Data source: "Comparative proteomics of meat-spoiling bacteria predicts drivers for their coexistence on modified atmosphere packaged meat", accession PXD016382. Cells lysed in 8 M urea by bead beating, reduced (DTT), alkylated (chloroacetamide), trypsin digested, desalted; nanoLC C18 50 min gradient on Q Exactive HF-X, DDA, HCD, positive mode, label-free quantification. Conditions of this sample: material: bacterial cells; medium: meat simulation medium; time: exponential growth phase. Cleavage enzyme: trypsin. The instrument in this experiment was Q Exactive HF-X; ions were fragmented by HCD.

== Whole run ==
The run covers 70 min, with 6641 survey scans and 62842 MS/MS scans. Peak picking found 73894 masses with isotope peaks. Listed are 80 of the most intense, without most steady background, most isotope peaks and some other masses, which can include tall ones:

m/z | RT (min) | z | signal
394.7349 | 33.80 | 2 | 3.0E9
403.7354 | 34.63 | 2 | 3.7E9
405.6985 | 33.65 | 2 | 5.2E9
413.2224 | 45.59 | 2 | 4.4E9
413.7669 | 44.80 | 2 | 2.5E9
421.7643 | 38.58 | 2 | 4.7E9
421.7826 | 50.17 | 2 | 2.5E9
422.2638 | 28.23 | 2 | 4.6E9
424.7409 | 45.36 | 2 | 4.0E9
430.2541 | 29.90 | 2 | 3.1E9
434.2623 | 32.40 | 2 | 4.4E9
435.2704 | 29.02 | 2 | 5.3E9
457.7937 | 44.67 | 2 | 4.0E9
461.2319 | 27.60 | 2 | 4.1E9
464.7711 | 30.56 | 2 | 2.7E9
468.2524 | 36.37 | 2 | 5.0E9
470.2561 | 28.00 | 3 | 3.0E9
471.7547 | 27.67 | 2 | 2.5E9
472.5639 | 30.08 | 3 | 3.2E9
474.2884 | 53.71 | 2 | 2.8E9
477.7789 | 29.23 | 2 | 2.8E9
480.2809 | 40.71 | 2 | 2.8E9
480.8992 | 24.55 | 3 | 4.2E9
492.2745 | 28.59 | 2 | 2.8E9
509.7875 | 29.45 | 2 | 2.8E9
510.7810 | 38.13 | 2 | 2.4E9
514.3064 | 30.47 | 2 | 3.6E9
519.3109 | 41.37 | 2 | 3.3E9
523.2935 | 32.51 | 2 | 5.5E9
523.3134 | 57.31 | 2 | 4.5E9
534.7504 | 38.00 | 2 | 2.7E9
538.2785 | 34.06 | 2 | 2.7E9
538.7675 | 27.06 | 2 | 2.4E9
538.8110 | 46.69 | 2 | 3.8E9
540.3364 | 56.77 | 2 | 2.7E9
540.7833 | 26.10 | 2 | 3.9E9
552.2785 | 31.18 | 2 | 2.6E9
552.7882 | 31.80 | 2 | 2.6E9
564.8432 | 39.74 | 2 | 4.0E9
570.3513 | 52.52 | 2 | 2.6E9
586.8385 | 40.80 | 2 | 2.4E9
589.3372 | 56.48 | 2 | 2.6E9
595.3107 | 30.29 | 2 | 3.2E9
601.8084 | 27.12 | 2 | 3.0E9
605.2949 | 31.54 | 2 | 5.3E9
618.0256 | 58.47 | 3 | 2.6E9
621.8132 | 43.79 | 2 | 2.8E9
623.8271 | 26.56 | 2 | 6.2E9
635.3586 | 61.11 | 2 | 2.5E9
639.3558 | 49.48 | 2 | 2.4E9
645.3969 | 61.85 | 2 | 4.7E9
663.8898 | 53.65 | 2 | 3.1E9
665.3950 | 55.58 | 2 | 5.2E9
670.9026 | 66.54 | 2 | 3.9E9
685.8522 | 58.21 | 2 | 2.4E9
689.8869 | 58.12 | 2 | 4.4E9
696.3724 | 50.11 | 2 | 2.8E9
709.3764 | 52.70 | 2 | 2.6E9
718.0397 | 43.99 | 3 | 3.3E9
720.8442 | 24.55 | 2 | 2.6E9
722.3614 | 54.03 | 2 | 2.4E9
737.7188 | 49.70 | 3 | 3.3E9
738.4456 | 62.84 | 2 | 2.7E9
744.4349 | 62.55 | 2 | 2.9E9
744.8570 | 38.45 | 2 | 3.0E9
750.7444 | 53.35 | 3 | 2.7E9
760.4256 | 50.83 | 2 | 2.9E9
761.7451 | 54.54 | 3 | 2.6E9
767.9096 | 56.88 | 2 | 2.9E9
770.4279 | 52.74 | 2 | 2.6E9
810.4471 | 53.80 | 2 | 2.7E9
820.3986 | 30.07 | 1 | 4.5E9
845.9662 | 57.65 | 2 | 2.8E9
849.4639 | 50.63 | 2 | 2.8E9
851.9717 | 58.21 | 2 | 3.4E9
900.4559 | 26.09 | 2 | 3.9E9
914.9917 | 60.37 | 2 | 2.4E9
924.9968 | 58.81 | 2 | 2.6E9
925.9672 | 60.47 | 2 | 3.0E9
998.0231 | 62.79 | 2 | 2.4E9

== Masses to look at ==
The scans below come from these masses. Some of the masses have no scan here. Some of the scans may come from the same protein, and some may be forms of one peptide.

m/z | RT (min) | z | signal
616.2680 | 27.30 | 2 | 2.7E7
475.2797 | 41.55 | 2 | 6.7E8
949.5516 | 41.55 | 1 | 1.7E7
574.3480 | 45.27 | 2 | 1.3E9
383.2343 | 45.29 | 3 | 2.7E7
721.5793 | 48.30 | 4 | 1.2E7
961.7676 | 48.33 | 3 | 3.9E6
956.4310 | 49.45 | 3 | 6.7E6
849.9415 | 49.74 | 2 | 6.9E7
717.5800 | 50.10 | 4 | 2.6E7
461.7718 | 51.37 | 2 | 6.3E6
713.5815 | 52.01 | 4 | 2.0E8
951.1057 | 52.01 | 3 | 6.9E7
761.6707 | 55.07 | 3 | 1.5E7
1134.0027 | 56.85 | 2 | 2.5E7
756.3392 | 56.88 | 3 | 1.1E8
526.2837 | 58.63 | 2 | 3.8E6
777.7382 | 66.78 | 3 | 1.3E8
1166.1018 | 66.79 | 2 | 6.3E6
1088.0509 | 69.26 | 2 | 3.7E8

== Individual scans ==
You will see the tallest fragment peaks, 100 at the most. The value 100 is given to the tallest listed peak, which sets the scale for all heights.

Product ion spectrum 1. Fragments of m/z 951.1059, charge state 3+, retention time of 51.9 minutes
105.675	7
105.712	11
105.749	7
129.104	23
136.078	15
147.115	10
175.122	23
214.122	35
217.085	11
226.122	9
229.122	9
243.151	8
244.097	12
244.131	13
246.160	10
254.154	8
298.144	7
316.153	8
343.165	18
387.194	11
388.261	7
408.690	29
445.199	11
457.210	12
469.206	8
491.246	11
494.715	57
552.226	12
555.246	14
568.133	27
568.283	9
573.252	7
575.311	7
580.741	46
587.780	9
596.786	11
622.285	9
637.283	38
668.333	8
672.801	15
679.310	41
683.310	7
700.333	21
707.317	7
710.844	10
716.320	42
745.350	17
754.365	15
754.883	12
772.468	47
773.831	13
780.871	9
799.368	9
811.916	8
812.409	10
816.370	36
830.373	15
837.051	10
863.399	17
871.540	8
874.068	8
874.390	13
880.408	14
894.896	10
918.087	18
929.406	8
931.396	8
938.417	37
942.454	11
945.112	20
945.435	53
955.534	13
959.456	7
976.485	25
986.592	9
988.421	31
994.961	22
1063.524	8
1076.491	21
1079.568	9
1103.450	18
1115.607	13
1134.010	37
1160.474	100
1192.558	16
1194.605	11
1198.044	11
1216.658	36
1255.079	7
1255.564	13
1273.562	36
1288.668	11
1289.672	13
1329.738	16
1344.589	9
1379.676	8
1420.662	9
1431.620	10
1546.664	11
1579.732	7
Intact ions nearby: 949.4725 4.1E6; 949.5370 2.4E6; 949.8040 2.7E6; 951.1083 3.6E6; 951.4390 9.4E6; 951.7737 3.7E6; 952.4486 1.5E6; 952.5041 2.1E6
Best candidate: VNENKDYLSELDSAIGDGDHGMNMAR
Confidence in the match: 99%
Source protein: phosphoenolpyruvate--glycerone phosphotransferase (dhaL, A0AAW9K7H3)
Annotation:
y11 1160.47
y9 2+ 494.72
precursor-NH3 3+ 945.44
y11 2+ 580.74
y14 2+ 716.32
y6 679.31
y12 2+ 637.28
y21 2+ 1134.01
y18 2+ 938.42
y7 816.37
y12 1273.56
b2 214.12
y9 988.42
y7 2+ 408.69
b8 976.49
y1 175.12
y19 2+ 994.96
y20 2+ 1076.49
b6 700.33
precursor-H2O 3+ 945.11
b3 343.17
y25 3+ 918.09
y10 1103.45
b13-H2O 2+ 745.35
b7 863.40
b10 1192.56
imm(Y) 136.08
y13 2+ 672.80
b13 2+ 754.37
y16 2+ 830.37
KD internal 244.13
y15 2+ 773.83
NE internal 244.10
b4 457.21
y10 2+ 552.23
y22 2+ 1198.04
SELD internal 445.20
SE internal 217.09
y4 491.25
y15 1546.66
b10 2+ 596.79
y14 1431.62
y23 3+ 837.05
b12 2+ 710.84
y17 2+ 894.90
y2 246.16
b12 1420.66
LD internal 229.12
y5 622.29
y13 1344.59
b10-H2O 2+ 587.78
b5-NH3 568.28
b14-H2O 2+ 780.87
b9 1063.52
y8 931.40
NK internal 243.15
LDS internal 316.15
y18-H2O 2+ 929.41
LDS-H2O internal 298.14
y14-H2O 2+ 707.32
y23 2+ 1255.08
b6-NH3 683.31
b8-NH3 959.46
Probable co-eluting peptide: ATVDGEITEDVPSSILQK (2+), giving y1 147.12, b4 387.19, y3 388.26, y7 772.47, y8 871.54, y10 1115.61, y11 1216.66, y12 1329.74

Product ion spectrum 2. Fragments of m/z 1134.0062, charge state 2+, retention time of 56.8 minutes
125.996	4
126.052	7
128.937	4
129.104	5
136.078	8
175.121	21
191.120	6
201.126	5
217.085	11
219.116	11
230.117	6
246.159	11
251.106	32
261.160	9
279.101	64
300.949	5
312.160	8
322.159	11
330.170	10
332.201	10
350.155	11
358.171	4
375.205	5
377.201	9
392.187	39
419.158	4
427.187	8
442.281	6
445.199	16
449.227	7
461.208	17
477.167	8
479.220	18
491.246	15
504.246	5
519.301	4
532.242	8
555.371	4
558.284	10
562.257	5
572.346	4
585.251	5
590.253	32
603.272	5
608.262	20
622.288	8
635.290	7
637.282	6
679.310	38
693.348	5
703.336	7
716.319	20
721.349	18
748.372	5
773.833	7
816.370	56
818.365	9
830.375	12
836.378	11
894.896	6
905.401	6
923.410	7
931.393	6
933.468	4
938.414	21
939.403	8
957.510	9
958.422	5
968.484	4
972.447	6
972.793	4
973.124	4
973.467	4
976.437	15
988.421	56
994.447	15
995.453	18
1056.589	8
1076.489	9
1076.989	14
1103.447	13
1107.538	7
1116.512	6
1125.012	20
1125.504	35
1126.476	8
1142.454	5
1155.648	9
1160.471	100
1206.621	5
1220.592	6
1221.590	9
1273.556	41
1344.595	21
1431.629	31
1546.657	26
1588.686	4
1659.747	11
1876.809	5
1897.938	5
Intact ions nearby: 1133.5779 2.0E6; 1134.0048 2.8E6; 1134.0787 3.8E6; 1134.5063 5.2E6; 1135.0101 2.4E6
Relative to scan 1, the neutral mass is about 584.30 Da lighter. Shared peaks include that scan's y14, y14 2+, y15, y15 2+, y16 2+, y17 2+, y18 2+ and y20 2+. Moved by the same mass: that scan's b7 to 279.10 (b2 here), b8 to 392.19 (b3 here), b9 to 479.22 (b4 here), b10 to 608.26 (b5 here), b12 to 836.38 (b7 here).
Best candidate: DYLSELDSAIGDGDHGMNMAR
Confidence in the match: 99%
Source protein: phosphoenolpyruvate--glycerone phosphotransferase (dhaL, A0AAW9K7H3)
Annotation:
y11 1160.47
b2 279.10
y7 816.37
y9 988.42
y12 1273.56
b3 392.19
y6 679.31
b5-H2O 590.25
a2 251.11
y14 1431.63
y15 1546.66
y18 2+ 938.41
y1 175.12
y13 1344.60
y14 2+ 716.32
b5 608.26
b4 479.22
b6 721.35
b9 13C 995.45
b4-H2O 461.21
SELD internal 445.20
y4 491.25
b9-H2O 976.44
b9 994.45
y20 2+ 13C 1076.99
y10 1103.45
y16 2+ 830.38
y2 246.16
SE internal 217.09
b7 836.38
y16 1659.75
LSE internal 330.17
b7-H2O 818.37
y20 2+ 1076.49
y3 377.20
imm(Y) 136.08
y5 622.29
LSE-H2O internal 312.16
b8 923.41
y15 2+ 773.83
b10 1107.54
b6-H2O 703.34
y12 2+ 637.28
y17 2+ 894.90
b8-H2O 905.40
y8 931.39
y11-H2O 1142.45
LS internal 201.13
b15 1588.69

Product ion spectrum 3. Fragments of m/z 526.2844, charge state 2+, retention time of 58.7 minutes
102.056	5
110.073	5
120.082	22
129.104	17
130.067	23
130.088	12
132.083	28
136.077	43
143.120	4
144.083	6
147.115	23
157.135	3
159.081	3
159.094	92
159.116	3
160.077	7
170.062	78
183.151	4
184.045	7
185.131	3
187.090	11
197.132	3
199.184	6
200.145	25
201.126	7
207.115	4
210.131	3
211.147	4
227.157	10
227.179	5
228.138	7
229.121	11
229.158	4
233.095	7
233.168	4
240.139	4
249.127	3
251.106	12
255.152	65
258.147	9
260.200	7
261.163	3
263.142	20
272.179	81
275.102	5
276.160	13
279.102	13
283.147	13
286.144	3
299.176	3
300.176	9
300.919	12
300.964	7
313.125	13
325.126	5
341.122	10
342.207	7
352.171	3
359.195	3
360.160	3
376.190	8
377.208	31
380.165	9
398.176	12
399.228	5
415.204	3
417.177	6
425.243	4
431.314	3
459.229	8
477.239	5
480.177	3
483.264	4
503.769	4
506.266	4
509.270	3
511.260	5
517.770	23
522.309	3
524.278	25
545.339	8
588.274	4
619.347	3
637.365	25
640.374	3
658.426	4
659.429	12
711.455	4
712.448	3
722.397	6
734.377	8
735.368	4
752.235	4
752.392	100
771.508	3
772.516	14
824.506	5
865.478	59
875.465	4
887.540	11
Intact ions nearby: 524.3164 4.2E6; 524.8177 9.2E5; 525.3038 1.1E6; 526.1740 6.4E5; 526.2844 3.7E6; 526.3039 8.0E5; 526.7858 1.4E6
Best candidate: WLDLFTEK
Confidence in the match: 99%
Source protein: phosphoenolpyruvate--glycerone phosphotransferase (dhaL, A0AAW9K7H3)
Annotation:
y6 752.39
imm(W) 159.09
a2 272.18
y7 865.48
y3 377.21
y5 637.37
y4 524.28
y1 147.12
precursor-NH3 2+ 517.77
imm(F) 120.08
y1-H2O 129.10
y2 276.16
y1-NH3 130.09
LD internal 229.12
b2 300.18
y2-H2O 258.15
DLF internal 376.19
y6-H2O 734.38
LD-CO internal 201.13
LDL internal 342.21
imm(E) 102.06
DLFT internal 477.24
y4-H2O 506.27
LF-CO internal 233.17
y6-NH3 735.37
y3-H2O 359.20
LF internal 261.16
b3 415.20
FT internal 249.13
y5-H2O 619.35

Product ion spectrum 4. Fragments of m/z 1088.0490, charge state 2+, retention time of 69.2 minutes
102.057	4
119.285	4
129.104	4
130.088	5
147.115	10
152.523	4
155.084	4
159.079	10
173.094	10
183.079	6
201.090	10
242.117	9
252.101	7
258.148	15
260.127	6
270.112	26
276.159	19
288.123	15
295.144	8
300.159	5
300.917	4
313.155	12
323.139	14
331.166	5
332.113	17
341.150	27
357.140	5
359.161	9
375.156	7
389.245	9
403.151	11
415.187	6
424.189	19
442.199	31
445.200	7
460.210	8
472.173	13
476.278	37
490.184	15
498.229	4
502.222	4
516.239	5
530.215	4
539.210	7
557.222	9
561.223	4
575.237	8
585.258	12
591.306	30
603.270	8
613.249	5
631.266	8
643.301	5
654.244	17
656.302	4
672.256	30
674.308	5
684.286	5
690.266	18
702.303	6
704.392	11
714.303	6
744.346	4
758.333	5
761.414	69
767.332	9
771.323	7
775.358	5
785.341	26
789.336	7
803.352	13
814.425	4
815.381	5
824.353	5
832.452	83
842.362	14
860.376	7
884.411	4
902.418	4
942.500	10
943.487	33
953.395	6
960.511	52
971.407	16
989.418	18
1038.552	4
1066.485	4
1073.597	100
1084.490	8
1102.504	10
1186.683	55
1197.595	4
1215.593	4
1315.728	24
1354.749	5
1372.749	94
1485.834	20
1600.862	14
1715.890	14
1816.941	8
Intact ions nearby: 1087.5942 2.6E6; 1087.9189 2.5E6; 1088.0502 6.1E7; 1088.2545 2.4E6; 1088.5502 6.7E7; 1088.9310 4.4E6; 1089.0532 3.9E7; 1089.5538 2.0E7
Best candidate: EASATDDLGEILQAGLDSIEK
Confidence in the match: 99%
Source protein: phosphoenolpyruvate--glycerone phosphotransferase (dhaL, A0AAW9K7H3)
Annotation:
y10 1073.60
y13 1372.75
y8 832.45
y7 761.41
y11 1186.68
y9 960.51
y4 476.28
y9-NH3 943.49
b5-H2O 442.20
b7-H2O 672.26
y5 591.31
b4-H2O 341.15
b3-H2O 270.11
b8-H2O 785.34
y12 1315.73
y14 1485.83
y2 276.16
b7 690.27
b10 989.42
TDD internal 332.11
b10-H2O 971.41
b3 288.12
y2-H2O 258.15
b9-H2O 842.36
y16 1715.89
y15 1600.86
b8 803.35
y6 704.39
ATDD internal 403.15
b2 201.09
a2 173.09
y1 147.12
AS internal 159.08
b11 1102.50
y9-H2O 942.50
b4 359.16
b6-H2O 557.22
y3 389.25
b11-H2O 1084.49
y17 1816.94
b6 575.24
b5 460.21
b9 860.38
TDDL internal 445.20
SATD internal 375.16
DLGE internal 415.19
a3 260.13
b2-H2O 183.08
y1-NH3 130.09
a4 331.17
a8 775.36
y13-H2O 1354.75
LGE internal 300.16
a1 102.06
b12 1215.59
y1-H2O 129.10

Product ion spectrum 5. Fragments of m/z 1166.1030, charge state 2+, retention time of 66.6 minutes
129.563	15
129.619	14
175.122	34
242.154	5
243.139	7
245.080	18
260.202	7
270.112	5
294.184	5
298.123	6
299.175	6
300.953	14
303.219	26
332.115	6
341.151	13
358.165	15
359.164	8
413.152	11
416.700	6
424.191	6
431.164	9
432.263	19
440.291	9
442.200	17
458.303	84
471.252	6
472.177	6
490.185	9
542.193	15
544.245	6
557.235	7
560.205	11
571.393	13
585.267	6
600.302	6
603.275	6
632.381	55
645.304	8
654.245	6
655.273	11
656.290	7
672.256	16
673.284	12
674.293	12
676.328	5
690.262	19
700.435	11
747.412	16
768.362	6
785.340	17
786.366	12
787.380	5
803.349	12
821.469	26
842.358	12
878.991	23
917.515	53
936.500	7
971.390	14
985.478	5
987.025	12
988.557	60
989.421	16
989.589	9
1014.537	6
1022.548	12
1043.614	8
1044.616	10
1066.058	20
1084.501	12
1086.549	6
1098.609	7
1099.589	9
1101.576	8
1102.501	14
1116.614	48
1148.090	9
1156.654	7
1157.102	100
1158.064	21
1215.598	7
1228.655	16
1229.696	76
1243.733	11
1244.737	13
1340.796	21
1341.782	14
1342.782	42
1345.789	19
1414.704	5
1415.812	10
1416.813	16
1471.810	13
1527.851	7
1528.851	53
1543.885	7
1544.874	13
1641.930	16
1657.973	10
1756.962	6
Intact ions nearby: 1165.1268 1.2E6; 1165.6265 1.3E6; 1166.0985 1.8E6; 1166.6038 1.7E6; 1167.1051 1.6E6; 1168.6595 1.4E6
Against scan 4, this peptide measures about 156.11 Da heavier. Recurring here: that scan's b4, b7, b8, b10, b11 and b12. Moved by the same mass: that scan's y1 to 303.22 (y2 here), y2 to 432.26 (y3 here), y4 to 632.38 (y5 here), y5 to 747.41 (y6 here), y7 to 917.52 (y8 here).
Best candidate: EASATDDLGEILQAGLDSIEKR
Confidence in the match: 99%
Source protein: phosphoenolpyruvate--glycerone phosphotransferase (dhaL, A0AAW9K7H3)
Annotation:
precursor-H2O 2+ 1157.10
y11 1229.70
y9 988.56
y5 632.38
y14 1528.85
y8 917.52
y10 1116.61
y12 1342.78
y1 175.12
y2 303.22
y15 2+ 821.47
y16 2+ 878.99
y20 2+ 1066.06
b7 690.26
y3 432.26
b8-H2O 785.34
b5-H2O 442.20
y6 747.41
b10 989.42
y15 1641.93
b7-H2O 672.26
b11 1102.50
b10-H2O 971.39
y13 1471.81
b4-H2O 341.15
b8 803.35
y19 2+ 1022.55
b11-H2O 1084.50
b9-H2O 842.36
y18 2+ 987.03
y10-NH3 1099.59
b4 359.16
y21 2+ 1101.58
b12 1215.60
b6-H2O 557.24
EI internal 243.14
y10-H2O 1098.61
y17 2+ 936.50
y16 1756.96
TDD internal 332.12
b14 1414.70
LQ internal 242.15
b3-H2O 270.11

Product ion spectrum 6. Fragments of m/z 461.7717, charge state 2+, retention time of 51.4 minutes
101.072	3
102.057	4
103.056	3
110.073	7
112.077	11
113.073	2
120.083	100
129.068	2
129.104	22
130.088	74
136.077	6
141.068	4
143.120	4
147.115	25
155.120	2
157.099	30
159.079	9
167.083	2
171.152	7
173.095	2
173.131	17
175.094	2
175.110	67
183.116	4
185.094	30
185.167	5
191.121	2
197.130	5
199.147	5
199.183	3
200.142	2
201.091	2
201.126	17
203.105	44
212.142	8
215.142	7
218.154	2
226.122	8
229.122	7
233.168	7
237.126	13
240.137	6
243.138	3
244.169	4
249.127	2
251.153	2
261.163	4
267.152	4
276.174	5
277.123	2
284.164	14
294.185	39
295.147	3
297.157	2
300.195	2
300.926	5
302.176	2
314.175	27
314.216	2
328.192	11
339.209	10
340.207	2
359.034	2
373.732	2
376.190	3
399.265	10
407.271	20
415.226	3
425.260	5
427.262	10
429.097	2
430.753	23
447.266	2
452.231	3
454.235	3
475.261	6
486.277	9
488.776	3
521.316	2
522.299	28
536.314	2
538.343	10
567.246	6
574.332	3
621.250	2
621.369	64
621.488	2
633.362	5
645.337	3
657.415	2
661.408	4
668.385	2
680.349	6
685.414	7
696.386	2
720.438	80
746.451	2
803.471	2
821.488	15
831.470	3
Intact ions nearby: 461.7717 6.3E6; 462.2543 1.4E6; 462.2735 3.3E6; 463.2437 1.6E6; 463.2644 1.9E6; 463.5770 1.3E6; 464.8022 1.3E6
Best candidate: TTVVDIFK
Confidence in the match: 99%
Source protein: phosphoenolpyruvate--glycerone phosphotransferase (dhaL, A0AAW9K7H3)
Annotation:
imm(F) 120.08
y6 720.44
y1-NH3 130.09
a2 175.11
y5 621.37
b2 203.11
y2 294.19
b2-H2O 185.09
y4 522.30
VVD internal 314.18
y1 147.12
y1-H2O 129.10
y3 407.27
TV internal 201.13
TV-CO internal 173.13
y7 821.49
b3-H2O 284.16
VDI internal 328.19
VVDI internal 427.26
IF-CO internal 233.17
VV-CO internal 171.15
DI internal 229.12
VDIF internal 475.26
VV internal 199.15
y2-H2O 276.17
IF internal 261.16
TV-H2O internal 183.12
TVVD internal 415.23
DIF internal 376.19
TVV internal 300.20
y7-H2O 803.47
b3 302.18

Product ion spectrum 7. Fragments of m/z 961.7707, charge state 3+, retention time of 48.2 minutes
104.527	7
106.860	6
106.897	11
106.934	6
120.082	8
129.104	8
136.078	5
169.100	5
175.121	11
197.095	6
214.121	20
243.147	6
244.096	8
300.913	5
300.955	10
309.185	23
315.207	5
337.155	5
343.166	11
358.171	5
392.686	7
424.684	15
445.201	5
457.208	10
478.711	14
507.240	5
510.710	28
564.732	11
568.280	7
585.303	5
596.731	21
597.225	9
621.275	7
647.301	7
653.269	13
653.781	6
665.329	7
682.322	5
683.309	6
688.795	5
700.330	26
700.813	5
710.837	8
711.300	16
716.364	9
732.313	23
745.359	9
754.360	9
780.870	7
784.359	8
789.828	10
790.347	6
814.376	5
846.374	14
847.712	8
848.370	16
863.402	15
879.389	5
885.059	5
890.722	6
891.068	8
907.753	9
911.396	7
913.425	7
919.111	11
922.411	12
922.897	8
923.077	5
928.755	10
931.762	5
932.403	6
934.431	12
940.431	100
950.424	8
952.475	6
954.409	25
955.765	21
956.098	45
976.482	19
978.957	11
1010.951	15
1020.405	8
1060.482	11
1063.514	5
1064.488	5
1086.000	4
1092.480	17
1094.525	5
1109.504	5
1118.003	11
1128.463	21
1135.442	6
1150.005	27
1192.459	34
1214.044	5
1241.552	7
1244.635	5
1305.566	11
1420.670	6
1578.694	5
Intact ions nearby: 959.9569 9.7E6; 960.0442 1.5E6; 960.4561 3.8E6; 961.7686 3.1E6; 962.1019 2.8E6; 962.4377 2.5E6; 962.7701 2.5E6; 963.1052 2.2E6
Compared with scan 1, the neutral mass is about 31.99 Da heavier. Shared peaks include scan 1's b6, b7, b8, b9, b12, b12 2+, b13 2+ and y1. Moved by the same mass, divided by the ion's charge: that scan's y6 to 711.30, y7 to 848.37, y7 2+ to 424.68, y9 to 1020.41, y9 2+ to 510.71.
Best candidate: VNENKDYLSELDSAIGDGDHGM(+15.99)NM(+15.99)AR
Confidence in the match: 99%
Source protein: phosphoenolpyruvate--glycerone phosphotransferase (dhaL, A0AAW9K7H3)
Annotation:
precursor-CH4SO 3+ 940.43
precursor-NH3 3+ 956.10
y11 1192.46
y9 2+ 510.71
y21 2+ 1150.01
b6 700.33
y18 2+ 954.41
y14 2+ 732.31
y11-CH4SO 1128.46
precursor-H2O 3+ 955.77
y11 2+ 596.73
b2 214.12
b8 976.48
y20 2+ 1092.48
y6 711.30
y7 848.37
y7 2+ 424.68
b7 863.40
y19 2+ 1010.95
y9-CH4SO 2+ 478.71
y16 2+ 846.37
y12 2+ 653.27
y18-CH4SO 2+ 922.41
y21-CH4SO 2+ 1118.00
y11-CH4SO 2+ 564.73
y1 175.12
b3 343.17
y19-CH4SO 2+ 978.96
y20-CH4SO 2+ 1060.48
y12 1305.57
b4 457.21
y15 2+ 789.83
b13 2+ 754.36
b13-H2O 2+ 745.36
NE internal 244.10
y9 1020.41
b12 2+ 710.84
y7-CH4SO 784.36
y23 3+ 847.71
y12-CH4SO 2+ 621.28
y12-CH4SO 1241.55
y7-CH4SO 2+ 392.69
b14-H2O 2+ 780.87
b5-NH3 568.28
y6-CH4SO 647.30
b6-NH3 683.31
y24 3+ 890.72
b2-NH3 197.10
b12 1420.67
NK internal 243.15
y10 1135.44
y22 2+ 1214.04
b5 585.30
b9 1063.51
SELD internal 445.20
y13 2+ 688.80
b6-H2O 682.32
imm(Y) 136.08
y4 507.24

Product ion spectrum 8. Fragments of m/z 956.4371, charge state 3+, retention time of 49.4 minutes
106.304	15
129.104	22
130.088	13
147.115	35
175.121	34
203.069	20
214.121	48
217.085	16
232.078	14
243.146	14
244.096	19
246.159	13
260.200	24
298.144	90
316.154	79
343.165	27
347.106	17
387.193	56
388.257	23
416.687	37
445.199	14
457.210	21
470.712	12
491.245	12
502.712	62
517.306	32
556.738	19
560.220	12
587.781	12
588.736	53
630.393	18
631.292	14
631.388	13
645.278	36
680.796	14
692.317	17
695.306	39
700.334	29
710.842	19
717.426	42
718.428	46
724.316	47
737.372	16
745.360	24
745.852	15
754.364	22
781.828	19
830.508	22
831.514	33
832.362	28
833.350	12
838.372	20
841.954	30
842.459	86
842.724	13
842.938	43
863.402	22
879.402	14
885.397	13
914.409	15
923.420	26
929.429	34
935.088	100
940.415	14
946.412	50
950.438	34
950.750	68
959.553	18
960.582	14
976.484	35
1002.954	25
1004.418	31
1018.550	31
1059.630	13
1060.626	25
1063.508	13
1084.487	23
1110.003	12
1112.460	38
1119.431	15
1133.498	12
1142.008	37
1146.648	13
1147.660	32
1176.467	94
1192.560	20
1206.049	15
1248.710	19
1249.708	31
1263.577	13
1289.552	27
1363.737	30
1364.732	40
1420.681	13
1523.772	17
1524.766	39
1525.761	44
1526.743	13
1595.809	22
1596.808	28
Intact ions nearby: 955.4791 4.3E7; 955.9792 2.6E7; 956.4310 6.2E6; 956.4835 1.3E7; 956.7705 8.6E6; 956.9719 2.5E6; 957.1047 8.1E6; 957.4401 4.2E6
Compared with scan 7, this peptide measures about 16.00 Da lighter. Shared peaks include that scan's b6, b7, b8, b9, b12, b12 2+, b13 2+ and y1. Moved by the same mass, divided by the ion's charge: that scan's y4 to 491.25, y6 to 695.31, y7 to 832.36, y7 2+ to 416.69, y9 to 1004.42.
Best candidate: VNENKDYLSELDSAIGDGDHGM(+15.99)NMAR
Confidence in the match: 90%
Next best: VNENKDYLSELDSAIGDGDHGMNM(+15.99)AR [10%]
Source protein: phosphoenolpyruvate--glycerone phosphotransferase (dhaL, A0AAW9K7H3)
Annotation, taking the likeliest candidate:
y11 1176.47
precursor-NH3 3+ 950.75
y9 2+ 502.71
y11 2+ 588.74
y18 2+ 946.41
b2 214.12
y14 2+ 724.32
y6 695.31
y11-CH4SO 1112.46
y7 2+ 416.69
y21 2+ 1142.01
y12 2+ 645.28
b8 976.48
y1 175.12
precursor-H2O 3+ 950.44
y9 1004.42
b6 700.33
y7 832.36
b3 343.17
y12 1289.55
y19 2+ 1002.95
b13-H2O 2+ 745.36
y20 2+ 1084.49
b7 863.40
b13 2+ 754.36
b4 457.21
y16 2+ 838.37
b10 1192.56
y15 2+ 781.83
b12 2+ 710.84
y11-CH4SO 2+ 556.74
NE internal 244.10
y14-CH4SO 2+ 692.32
SE internal 217.09
b13-NH3 2+ 745.85
y18-CH4SO 2+ 914.41
y22 2+ 1206.05
NK internal 243.15
y9-CH4SO 940.42
y13 2+ 680.80
SELD internal 445.20
y2 246.16
b12 1420.68
y24 3+ 885.40
b9 1063.51
y9-CH4SO 2+ 470.71
y21-CH4SO 2+ 1110.00
y21-NH3 2+ 1133.50
b10-H2O 2+ 587.78
y10 2+ 560.22
y4 491.25
Probable co-eluting peptide: DSIAC(+57.02)DTSTQLSLEQIK (2+), giving y1 147.12, b2 203.07, y2 260.20, b3 316.15, b4 387.19, y4 517.31, y5 630.39, y6 717.43, y7 830.51, y10 1146.65

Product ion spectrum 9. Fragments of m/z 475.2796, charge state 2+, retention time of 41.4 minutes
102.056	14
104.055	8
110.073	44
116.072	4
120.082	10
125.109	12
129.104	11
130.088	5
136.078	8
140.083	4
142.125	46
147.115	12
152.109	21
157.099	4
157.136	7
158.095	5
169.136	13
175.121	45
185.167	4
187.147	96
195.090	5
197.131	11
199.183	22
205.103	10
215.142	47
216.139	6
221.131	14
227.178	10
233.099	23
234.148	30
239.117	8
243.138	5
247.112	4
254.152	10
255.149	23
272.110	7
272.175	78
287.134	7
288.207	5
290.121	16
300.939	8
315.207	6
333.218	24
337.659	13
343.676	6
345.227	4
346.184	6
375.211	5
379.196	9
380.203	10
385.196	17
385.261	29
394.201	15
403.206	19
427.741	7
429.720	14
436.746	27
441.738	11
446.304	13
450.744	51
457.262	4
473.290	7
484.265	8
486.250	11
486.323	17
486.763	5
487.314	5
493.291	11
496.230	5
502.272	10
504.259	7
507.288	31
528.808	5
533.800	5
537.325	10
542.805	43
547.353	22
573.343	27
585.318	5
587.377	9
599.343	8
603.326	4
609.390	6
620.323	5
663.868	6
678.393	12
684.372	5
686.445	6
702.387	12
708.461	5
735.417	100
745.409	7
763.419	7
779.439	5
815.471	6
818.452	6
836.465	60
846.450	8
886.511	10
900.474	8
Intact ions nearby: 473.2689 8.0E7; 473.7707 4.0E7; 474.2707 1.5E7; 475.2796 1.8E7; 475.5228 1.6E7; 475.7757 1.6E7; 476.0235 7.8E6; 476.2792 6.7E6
Best candidate: LTGMTLVSK
Confidence in the match: 99%
Source protein: phosphoenolpyruvate--glycerone phosphotransferase (dhaL, A0AAW9K7H3)
Annotation:
y7 735.42
a2 187.15
y8 836.47
b2 215.14
y2 234.15
y3 333.22
y5 547.35
b4 403.21
b4-H2O 385.20
TGM internal 290.12
y4 446.30
y6 678.39
y1 147.12
b2-H2O 197.13
y1-H2O 129.10
b5-H2O 486.25
b3-H2O 254.15
imm(M) 104.06
TGM-H2O internal 272.11
b5 504.26
MTL internal 346.18
y3-H2O 315.21
y2-H2O 216.14
y8-H2O 818.45
y1-NH3 130.09
a4 375.21

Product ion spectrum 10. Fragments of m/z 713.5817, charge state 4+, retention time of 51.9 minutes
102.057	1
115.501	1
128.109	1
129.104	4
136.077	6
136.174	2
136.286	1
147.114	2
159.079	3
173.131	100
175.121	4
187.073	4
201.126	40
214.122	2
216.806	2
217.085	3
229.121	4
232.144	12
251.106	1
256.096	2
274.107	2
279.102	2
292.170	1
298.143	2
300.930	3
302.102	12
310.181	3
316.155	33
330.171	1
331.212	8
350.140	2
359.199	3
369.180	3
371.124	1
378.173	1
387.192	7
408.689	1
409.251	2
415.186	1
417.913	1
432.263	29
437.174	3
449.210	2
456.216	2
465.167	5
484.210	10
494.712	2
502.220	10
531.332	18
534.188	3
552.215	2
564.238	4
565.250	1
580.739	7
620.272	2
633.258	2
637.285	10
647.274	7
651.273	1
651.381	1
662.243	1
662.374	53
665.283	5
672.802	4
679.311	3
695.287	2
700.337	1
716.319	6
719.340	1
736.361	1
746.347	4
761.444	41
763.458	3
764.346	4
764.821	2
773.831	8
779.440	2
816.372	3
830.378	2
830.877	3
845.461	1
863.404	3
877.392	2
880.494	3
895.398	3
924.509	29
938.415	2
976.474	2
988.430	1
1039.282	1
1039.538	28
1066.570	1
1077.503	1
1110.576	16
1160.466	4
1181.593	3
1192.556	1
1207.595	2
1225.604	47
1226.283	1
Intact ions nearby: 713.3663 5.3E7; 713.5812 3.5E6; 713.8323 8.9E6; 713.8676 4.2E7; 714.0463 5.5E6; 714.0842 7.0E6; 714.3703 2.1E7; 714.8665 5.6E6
Same neutral mass as scan 1, at another charge and at about the same time. Shared peaks include that scan's y11, y11 2+, y12 2+, y13 2+, y14 2+, y15 2+, y16 2+ and y18 2+.
Best candidate: VNENKDYLSELDSAIGDGDHGMNMAR
Confidence in the match: 90%
Source protein: phosphoenolpyruvate--glycerone phosphotransferase (dhaL, A0AAW9K7H3)
Annotation:
y12 2+ 637.29
y15 2+ 773.83
y11 2+ 580.74
imm(Y) 136.08
y14 2+ 716.32
y11 1160.47
y1 175.12
y13 2+ 672.80
y6 679.31
y7 816.37
b7 863.40
y16 2+ 13C 830.88
y9 2+ 494.71
y16 2+ 830.38
b2 214.12
b8 976.47
y18 2+ 938.42
y15-H2O 2+ 764.82
b10 1192.56
imm(E) 102.06
y9 988.43
y7 2+ 408.69
b6 700.34
Probable co-eluting peptide: SIDADYVMVTVGR (2+), giving b2 201.13, y2 232.14, b3 316.16, y3 331.21, b4 387.19, y4 432.26, b5 502.22, y5 531.33, y6 662.37, b6 665.28, y7 761.44, b8 895.40, y8 924.51, y9 1039.54, y10 1110.58, y11 1225.60

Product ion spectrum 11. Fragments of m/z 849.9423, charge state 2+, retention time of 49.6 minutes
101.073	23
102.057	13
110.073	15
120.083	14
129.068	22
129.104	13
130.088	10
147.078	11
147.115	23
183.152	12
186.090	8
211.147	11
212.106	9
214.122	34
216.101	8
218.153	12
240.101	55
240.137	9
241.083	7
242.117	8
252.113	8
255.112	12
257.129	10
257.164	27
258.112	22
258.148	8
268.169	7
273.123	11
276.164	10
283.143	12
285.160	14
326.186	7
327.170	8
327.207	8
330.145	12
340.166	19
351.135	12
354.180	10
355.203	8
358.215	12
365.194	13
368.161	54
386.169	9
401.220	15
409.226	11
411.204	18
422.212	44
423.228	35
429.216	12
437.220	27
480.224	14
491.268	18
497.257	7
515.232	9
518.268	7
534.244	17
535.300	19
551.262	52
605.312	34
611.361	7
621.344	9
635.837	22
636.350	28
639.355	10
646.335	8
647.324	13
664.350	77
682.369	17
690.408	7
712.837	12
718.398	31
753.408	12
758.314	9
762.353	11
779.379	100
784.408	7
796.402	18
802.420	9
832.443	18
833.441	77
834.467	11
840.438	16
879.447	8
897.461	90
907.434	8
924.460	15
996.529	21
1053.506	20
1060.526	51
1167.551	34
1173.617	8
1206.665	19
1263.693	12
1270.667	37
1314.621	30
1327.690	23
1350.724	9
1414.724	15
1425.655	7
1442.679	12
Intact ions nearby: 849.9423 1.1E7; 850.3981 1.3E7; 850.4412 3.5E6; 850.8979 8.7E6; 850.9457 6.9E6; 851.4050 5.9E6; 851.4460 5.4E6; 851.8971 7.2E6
Best candidate: VGGASGPLYGSAFIGM(+15.99)AK
Confidence in the match: 99%
Source protein: phosphoenolpyruvate--glycerone phosphotransferase (dhaL, A0AAW9K7H3)
Annotation:
y9 897.46
y13 2+ 664.35
y10 1060.53
y4 422.21
y12 1270.67
b3 214.12
a4 257.16
y1 147.12
y13 1327.69
y12 2+ 635.84
y10-CH4SO 996.53
y5 535.30
y12-CH4SO 1206.67
b6-H2O 411.20
y6 682.37
y8 840.44
a6 401.22
y14 1414.72
imm(F) 120.08
b4 285.16
a2 129.10
y3 365.19
b6 429.22
y2 218.15
y13-CH4SO 1263.69
y7 753.41
y4-CH4SO 358.22
GGAS internal 273.12
b8 639.36
y1-NH3 130.09
b5-H2O 354.18
b9 802.42
y14-CH4SO 1350.72
b8-H2O 621.34
y9-H2O 879.45
SGPL internal 355.20
y11 1173.62
GAS internal 216.10
SGP internal 242.12
GGA internal 186.09
b9-H2O 784.41
GPL internal 268.17
a8 611.36
y5-NH3 518.27

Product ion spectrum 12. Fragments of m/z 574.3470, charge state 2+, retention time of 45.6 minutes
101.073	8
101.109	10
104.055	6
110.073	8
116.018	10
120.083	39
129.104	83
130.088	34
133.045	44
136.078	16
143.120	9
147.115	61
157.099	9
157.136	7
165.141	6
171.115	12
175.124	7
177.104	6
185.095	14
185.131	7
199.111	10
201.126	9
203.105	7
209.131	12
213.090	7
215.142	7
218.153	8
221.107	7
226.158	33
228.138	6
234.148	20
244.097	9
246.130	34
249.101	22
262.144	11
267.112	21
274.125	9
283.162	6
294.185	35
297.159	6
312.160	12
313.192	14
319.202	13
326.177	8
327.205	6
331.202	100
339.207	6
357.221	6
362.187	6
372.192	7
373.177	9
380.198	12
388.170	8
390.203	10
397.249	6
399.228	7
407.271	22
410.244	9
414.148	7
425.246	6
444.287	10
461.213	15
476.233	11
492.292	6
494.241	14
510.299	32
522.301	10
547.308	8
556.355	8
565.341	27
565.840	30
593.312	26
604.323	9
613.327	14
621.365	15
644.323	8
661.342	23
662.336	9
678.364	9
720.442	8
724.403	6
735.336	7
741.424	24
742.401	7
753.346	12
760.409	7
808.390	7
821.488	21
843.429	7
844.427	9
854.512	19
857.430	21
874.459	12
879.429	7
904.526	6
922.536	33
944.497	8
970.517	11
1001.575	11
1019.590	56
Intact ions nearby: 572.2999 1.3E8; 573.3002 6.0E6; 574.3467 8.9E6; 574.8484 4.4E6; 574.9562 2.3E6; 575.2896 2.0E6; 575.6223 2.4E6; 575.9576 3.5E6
Compared with scan 6, this peptide measures about 225.15 Da heavier. The peaks in common include that scan's y1, y2, y3, y4, y5, y6 and y7.
Best candidate: KPTTVVDIFK
Confidence in the match: 99%
Source protein: phosphoenolpyruvate--glycerone phosphotransferase (dhaL, A0AAW9K7H3)
Annotation:
y1-H2O 129.10
y1 147.12
y9 1019.59
imm(F) 120.08
y2 294.19
y1-NH3 130.09
b2 226.16
y8 922.54
y9 2+ 510.30
precursor-NH3 2+ 565.84
precursor-H2O 2+ 565.34
b7 741.42
y3 407.27
y7 821.49
b8 854.51
y5 621.37
PTTVVD internal 613.33
b2-NH3 209.13
b9 1001.58
y4 522.30
a1 101.11
b4-H2O 410.24
y6 720.44
PTTV internal 399.23
b3 327.21
y8-H2O 904.53
b9-H2O 2+ 492.29
b7-NH3 724.40

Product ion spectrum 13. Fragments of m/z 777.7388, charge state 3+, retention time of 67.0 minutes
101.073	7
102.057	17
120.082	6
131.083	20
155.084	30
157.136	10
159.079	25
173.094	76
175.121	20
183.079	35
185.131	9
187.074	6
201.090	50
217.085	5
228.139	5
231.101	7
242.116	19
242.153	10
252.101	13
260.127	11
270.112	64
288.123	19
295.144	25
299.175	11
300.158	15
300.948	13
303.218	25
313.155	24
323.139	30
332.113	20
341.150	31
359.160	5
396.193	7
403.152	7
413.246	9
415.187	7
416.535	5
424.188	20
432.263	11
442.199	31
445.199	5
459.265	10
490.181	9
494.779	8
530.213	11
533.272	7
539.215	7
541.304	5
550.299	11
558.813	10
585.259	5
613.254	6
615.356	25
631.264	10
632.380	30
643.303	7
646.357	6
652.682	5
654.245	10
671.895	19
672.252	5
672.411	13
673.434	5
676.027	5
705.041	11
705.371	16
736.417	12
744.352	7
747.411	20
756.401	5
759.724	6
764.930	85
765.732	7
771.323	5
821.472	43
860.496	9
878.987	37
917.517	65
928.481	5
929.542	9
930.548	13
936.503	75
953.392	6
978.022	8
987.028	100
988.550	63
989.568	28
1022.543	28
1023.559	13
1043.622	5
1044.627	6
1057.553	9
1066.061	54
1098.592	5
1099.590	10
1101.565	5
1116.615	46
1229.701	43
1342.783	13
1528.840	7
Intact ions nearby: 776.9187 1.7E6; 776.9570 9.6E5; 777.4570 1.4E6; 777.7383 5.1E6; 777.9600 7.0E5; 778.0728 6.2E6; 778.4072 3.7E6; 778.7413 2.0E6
The same neutral mass as scan 5, at another charge and at about the same time. Shared peaks include scan 5's y12, y14, y15 2+, y16 2+, y17 2+, y18 2+, y19 2+ and y20 2+.
Best candidate: EASATDDLGEILQAGLDSIEKR
Confidence in the match: 99%
Source protein: phosphoenolpyruvate--glycerone phosphotransferase (dhaL, A0AAW9K7H3)
Annotation:
y18 2+ 987.03
y14 2+ 764.93
a2 173.09
y17 2+ 936.50
y8 917.52
b3-H2O 270.11
y9 988.55
y20 2+ 1066.06
b2 201.09
y10 1116.62
y11 1229.70
y15 2+ 821.47
y16 2+ 878.99
b2-H2O 183.08
b5-H2O 442.20
b4-H2O 341.15
y5 632.38
y19 2+ 1022.54
y2 303.22
y11 2+ 615.36
AS internal 159.08
y1 175.12
y6 747.41
AS-CO internal 131.08
TDD internal 332.11
b3 288.12
y12 2+ 671.90
a1 102.06
LGE internal 300.16
y12 1342.78
y13 2+ 736.42
y3 432.26
a3 260.13
y10-NH3 2+ 550.30
y10-NH3 1099.59
y10 2+ 558.81
LQ internal 242.15
y8 2+ 459.27
LGEI internal 413.25
y7 860.50
y20-NH3 2+ 1057.55
y9 2+ 494.78
y18-H2O 2+ 978.02
DLGE internal 415.19
y14 1528.84
imm(Q) 101.07
ATDD internal 403.15
GE internal 187.07
TDDL internal 445.20
b4 359.16
b7-H2O 672.25
y10-H2O 1098.59
TD internal 217.09

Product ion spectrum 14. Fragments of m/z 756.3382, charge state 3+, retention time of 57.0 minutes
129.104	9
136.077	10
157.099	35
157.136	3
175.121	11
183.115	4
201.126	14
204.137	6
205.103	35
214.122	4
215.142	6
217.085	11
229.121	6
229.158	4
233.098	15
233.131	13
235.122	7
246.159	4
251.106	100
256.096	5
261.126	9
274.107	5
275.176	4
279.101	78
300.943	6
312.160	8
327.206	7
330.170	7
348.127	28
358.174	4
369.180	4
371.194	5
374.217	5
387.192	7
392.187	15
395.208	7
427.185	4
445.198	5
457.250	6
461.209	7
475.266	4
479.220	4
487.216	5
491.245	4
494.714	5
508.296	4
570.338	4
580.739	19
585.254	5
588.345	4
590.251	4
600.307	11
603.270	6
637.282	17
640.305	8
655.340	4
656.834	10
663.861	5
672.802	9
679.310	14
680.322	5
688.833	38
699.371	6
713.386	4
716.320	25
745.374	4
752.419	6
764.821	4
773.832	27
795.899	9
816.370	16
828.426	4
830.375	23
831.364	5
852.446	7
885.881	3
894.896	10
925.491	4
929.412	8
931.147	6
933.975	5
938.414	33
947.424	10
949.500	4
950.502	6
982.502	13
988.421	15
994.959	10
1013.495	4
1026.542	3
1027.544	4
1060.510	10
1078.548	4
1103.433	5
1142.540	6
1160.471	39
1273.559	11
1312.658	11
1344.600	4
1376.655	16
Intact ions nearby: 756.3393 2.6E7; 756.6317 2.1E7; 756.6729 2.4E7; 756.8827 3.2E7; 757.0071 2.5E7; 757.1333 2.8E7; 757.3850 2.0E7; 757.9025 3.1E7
Same neutral mass as scan 2, at another charge and at about the same time. Shared peaks include that scan's y12, y12 2+, y13, y14 2+, y15 2+, y16 2+, y17 2+ and y18 2+.
Best candidate: DYLSELDSAIGDGDHGMNMAR
Confidence in the match: 99%
Source protein: phosphoenolpyruvate--glycerone phosphotransferase (dhaL, A0AAW9K7H3)
Annotation:
a2 251.11
b2 279.10
y11 1160.47
y18 2+ 938.41
y15 2+ 773.83
y14 2+ 716.32
y16 2+ 830.38
y11 2+ 580.74
y12 2+ 637.28
y7 816.37
b3 392.19
y9 988.42
LS internal 201.13
y6 679.31
SE internal 217.09
y1 175.12
y12 1273.56
imm(Y) 136.08
y17 2+ 894.90
y19 2+ 994.96
y13 2+ 672.80
y18-H2O 2+ 929.41
LSE-H2O internal 312.16
LSE internal 330.17
LDSA internal 387.19
b4-H2O 461.21
LD internal 229.12
y9 2+ 494.71
SELD internal 445.20
DSA-H2O internal 256.10
DSA internal 274.11
y15-H2O 2+ 764.82
y13 1344.60
y4 491.25
b4 479.22
y2 246.16
b5-H2O 590.25
LS-H2O internal 183.12

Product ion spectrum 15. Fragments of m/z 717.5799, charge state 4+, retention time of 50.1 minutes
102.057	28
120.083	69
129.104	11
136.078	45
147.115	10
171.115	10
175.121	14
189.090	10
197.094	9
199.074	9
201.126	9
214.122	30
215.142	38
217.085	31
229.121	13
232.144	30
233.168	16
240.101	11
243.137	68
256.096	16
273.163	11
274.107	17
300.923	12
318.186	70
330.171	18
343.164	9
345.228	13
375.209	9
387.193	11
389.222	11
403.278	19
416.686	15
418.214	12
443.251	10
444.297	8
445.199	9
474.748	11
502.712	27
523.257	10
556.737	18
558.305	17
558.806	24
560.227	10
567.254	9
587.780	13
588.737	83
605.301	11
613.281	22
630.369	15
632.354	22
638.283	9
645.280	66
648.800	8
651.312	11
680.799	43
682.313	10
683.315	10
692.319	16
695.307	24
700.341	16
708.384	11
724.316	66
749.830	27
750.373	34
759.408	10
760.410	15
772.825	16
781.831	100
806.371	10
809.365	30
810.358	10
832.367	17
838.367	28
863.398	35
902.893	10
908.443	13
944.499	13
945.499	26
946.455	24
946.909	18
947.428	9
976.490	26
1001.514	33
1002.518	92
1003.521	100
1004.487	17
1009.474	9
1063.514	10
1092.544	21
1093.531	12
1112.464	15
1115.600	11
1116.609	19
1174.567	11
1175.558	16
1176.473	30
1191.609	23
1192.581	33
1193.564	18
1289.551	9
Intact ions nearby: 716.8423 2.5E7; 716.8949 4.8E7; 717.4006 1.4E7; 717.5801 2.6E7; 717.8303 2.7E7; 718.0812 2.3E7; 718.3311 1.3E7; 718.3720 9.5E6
The same neutral mass as scan 8, at another charge. A modification may sit on another residue here, which would move the fragments between the two sites. Recurring here: scan 8's y11, y11 2+, y12, y12 2+, y13 2+, y14 2+, y15 2+ and y16 2+.
Best candidate: VNENKDYLSELDSAIGDGDHGMNM(+15.99)AR
Confidence in the match: 60%
Next best: VNENKDYLSELDSAIGDGDHGM(+15.99)NMAR [40%]
Source protein: phosphoenolpyruvate--glycerone phosphotransferase (dhaL, A0AAW9K7H3)
Annotation, taking the likeliest candidate:
y15 2+ 781.83
y11 2+ 588.74
y12 2+ 645.28
y14 2+ 724.32
imm(Y) 136.08
y13 2+ 680.80
b7 863.40
y11 1176.47
b2 214.12
y16 2+ 838.37
imm(E) 102.06
y9 2+ 502.71
y15-CH4SO 2+ 749.83
b8 976.49
y6 695.31
y12-CH4SO 2+ 613.28
y11-CH4SO 2+ 556.74
LSE internal 330.17
y7 832.37
DSA internal 274.11
DSA-H2O internal 256.10
b6 700.34
y14-CH4SO 2+ 692.32
y15-H2O 2+ 772.83
y11-CH4SO 1112.46
y7 2+ 416.69
y1 175.12
b10-H2O 2+ 587.78
LDSA internal 387.19
b9-H2O 2+ 523.26
y16-CH4SO 2+ 806.37
y17 2+ 902.89
b6-NH3 683.32
b9 1063.51
y10 2+ 560.23
b3 343.16
y5 638.28
y12 1289.55
SELD internal 445.20
b2-NH3 197.09
b19-H2O 2+ 1009.47
y13-CH4SO 2+ 648.80
Probable co-eluting peptide: LGFIGGQEGEVIGR (2+), giving b2 171.12, y2 232.14, b3 318.19, y3 345.23, y4 444.30, y6 630.37, y7 759.41, y10 1001.51

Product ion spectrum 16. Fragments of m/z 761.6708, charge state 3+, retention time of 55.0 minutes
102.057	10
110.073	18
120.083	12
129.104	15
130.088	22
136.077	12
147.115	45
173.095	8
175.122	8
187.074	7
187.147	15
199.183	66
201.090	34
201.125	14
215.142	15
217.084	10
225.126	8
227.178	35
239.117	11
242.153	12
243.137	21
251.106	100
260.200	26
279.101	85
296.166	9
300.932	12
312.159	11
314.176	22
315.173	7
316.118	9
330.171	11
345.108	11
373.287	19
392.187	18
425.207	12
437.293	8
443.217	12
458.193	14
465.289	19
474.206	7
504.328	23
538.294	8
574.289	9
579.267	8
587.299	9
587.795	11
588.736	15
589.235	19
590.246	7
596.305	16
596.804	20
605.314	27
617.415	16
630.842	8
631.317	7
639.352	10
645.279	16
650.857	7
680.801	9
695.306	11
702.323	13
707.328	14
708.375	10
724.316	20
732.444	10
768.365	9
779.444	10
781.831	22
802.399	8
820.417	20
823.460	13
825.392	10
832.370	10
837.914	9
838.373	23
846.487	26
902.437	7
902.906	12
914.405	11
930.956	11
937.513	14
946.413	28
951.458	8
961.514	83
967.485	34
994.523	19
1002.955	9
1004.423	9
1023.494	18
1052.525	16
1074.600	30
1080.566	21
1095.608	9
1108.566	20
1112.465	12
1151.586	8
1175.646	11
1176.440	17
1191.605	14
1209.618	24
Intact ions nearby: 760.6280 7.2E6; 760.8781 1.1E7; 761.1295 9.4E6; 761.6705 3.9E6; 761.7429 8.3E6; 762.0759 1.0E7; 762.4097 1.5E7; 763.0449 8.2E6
Relative to scan 2, the neutral mass is about 15.99 Da heavier. Shared peaks include that scan's b2, b3 and y1. Shifted by that mass, divided by the ion's charge: scan 2's y6 to 695.31, y7 to 832.37, y9 to 1004.42, y12 2+ to 645.28, y14 2+ to 724.32.
Best candidate: DYLSELDSAIGDGDHGM(+15.99)NMAR
Confidence in the match: 50%
Next best: DYLSELDSAIGDGDHGMNM(+15.99)AR [50%]
Source protein: phosphoenolpyruvate--glycerone phosphotransferase (dhaL, A0AAW9K7H3)
Annotation, taking the likeliest candidate:
a2 251.11
b2 279.10
y18 2+ 946.41
y16 2+ 838.37
y15 2+ 781.83
y14 2+ 724.32
y11 2+ 13C 589.24
b3 392.19
imm(H) 110.07
y12 2+ 645.28
y11 2+ 588.74
imm(Y) 136.08
AIG internal 242.15
y11-CH4SO 1112.47
GDGD internal 345.11
LSE internal 330.17
y6 695.31
LSE-H2O internal 312.16
imm(E) 102.06
y7 832.37
y5-CH4SO 574.29
y9 1004.42
y19 2+ 1002.96
y7-CH4SO 768.37
y13 2+ 680.80
y1 175.12
y8 2+ 474.21
Probable co-eluting peptide: IITHPNFNGNTLDNDIMLIK (3+), giving y1 147.12, b2 227.18, y2 260.20, y3 373.29, b4 465.29, y4 504.33, y5 617.42, y6 732.44, b7 823.46, y7 846.49, y8 961.51, b9 994.52, y9 1074.60, b10 1108.57, y10 1175.65, b11 1209.62

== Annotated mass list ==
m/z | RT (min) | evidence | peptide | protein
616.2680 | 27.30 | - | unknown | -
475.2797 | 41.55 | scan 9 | LTGMTLVSK | dhaL
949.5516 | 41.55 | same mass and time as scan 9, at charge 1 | LTGMTLVSK | dhaL
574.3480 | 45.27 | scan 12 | KPTTVVDIFK | dhaL
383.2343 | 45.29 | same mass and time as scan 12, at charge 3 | KPTTVVDIFK | dhaL
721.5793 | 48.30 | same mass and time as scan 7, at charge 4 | VNENKDYLSELDSAIGDGDHGM(+15.99)NM(+15.99)AR | dhaL
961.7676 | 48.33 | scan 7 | VNENKDYLSELDSAIGDGDHGM(+15.99)NM(+15.99)AR | dhaL
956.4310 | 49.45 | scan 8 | VNENKDYLSELDSAIGDGDHGM(+15.99)NMAR (site uncertain) | dhaL
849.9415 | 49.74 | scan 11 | VGGASGPLYGSAFIGM(+15.99)AK | dhaL
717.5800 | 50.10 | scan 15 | VNENKDYLSELDSAIGDGDHGMNM(+15.99)AR (site uncertain) | dhaL
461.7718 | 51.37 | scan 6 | TTVVDIFK | dhaL
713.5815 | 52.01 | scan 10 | VNENKDYLSELDSAIGDGDHGMNMAR | dhaL
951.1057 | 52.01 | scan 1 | VNENKDYLSELDSAIGDGDHGMNMAR | dhaL
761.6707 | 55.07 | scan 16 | DYLSELDSAIGDGDHGM(+15.99)NMAR (site uncertain) | dhaL
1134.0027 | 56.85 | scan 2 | DYLSELDSAIGDGDHGMNMAR | dhaL
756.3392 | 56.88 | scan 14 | DYLSELDSAIGDGDHGMNMAR | dhaL
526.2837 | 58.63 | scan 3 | WLDLFTEK | dhaL
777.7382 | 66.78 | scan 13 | EASATDDLGEILQAGLDSIEKR | dhaL
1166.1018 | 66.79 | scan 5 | EASATDDLGEILQAGLDSIEKR | dhaL
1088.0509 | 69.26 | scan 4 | EASATDDLGEILQAGLDSIEK | dhaL

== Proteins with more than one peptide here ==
- Scans 1, 2, 3, 4, 5, 6, 7, 8, 9, 10, 11, 12, 13, 14, 15 and 16: 9 peptides of phosphoenolpyruvate--glycerone phosphotransferase (dhaL, A0AAW9K7H3). These scans cover residues 9-42 and 55-113 of its 194 residues.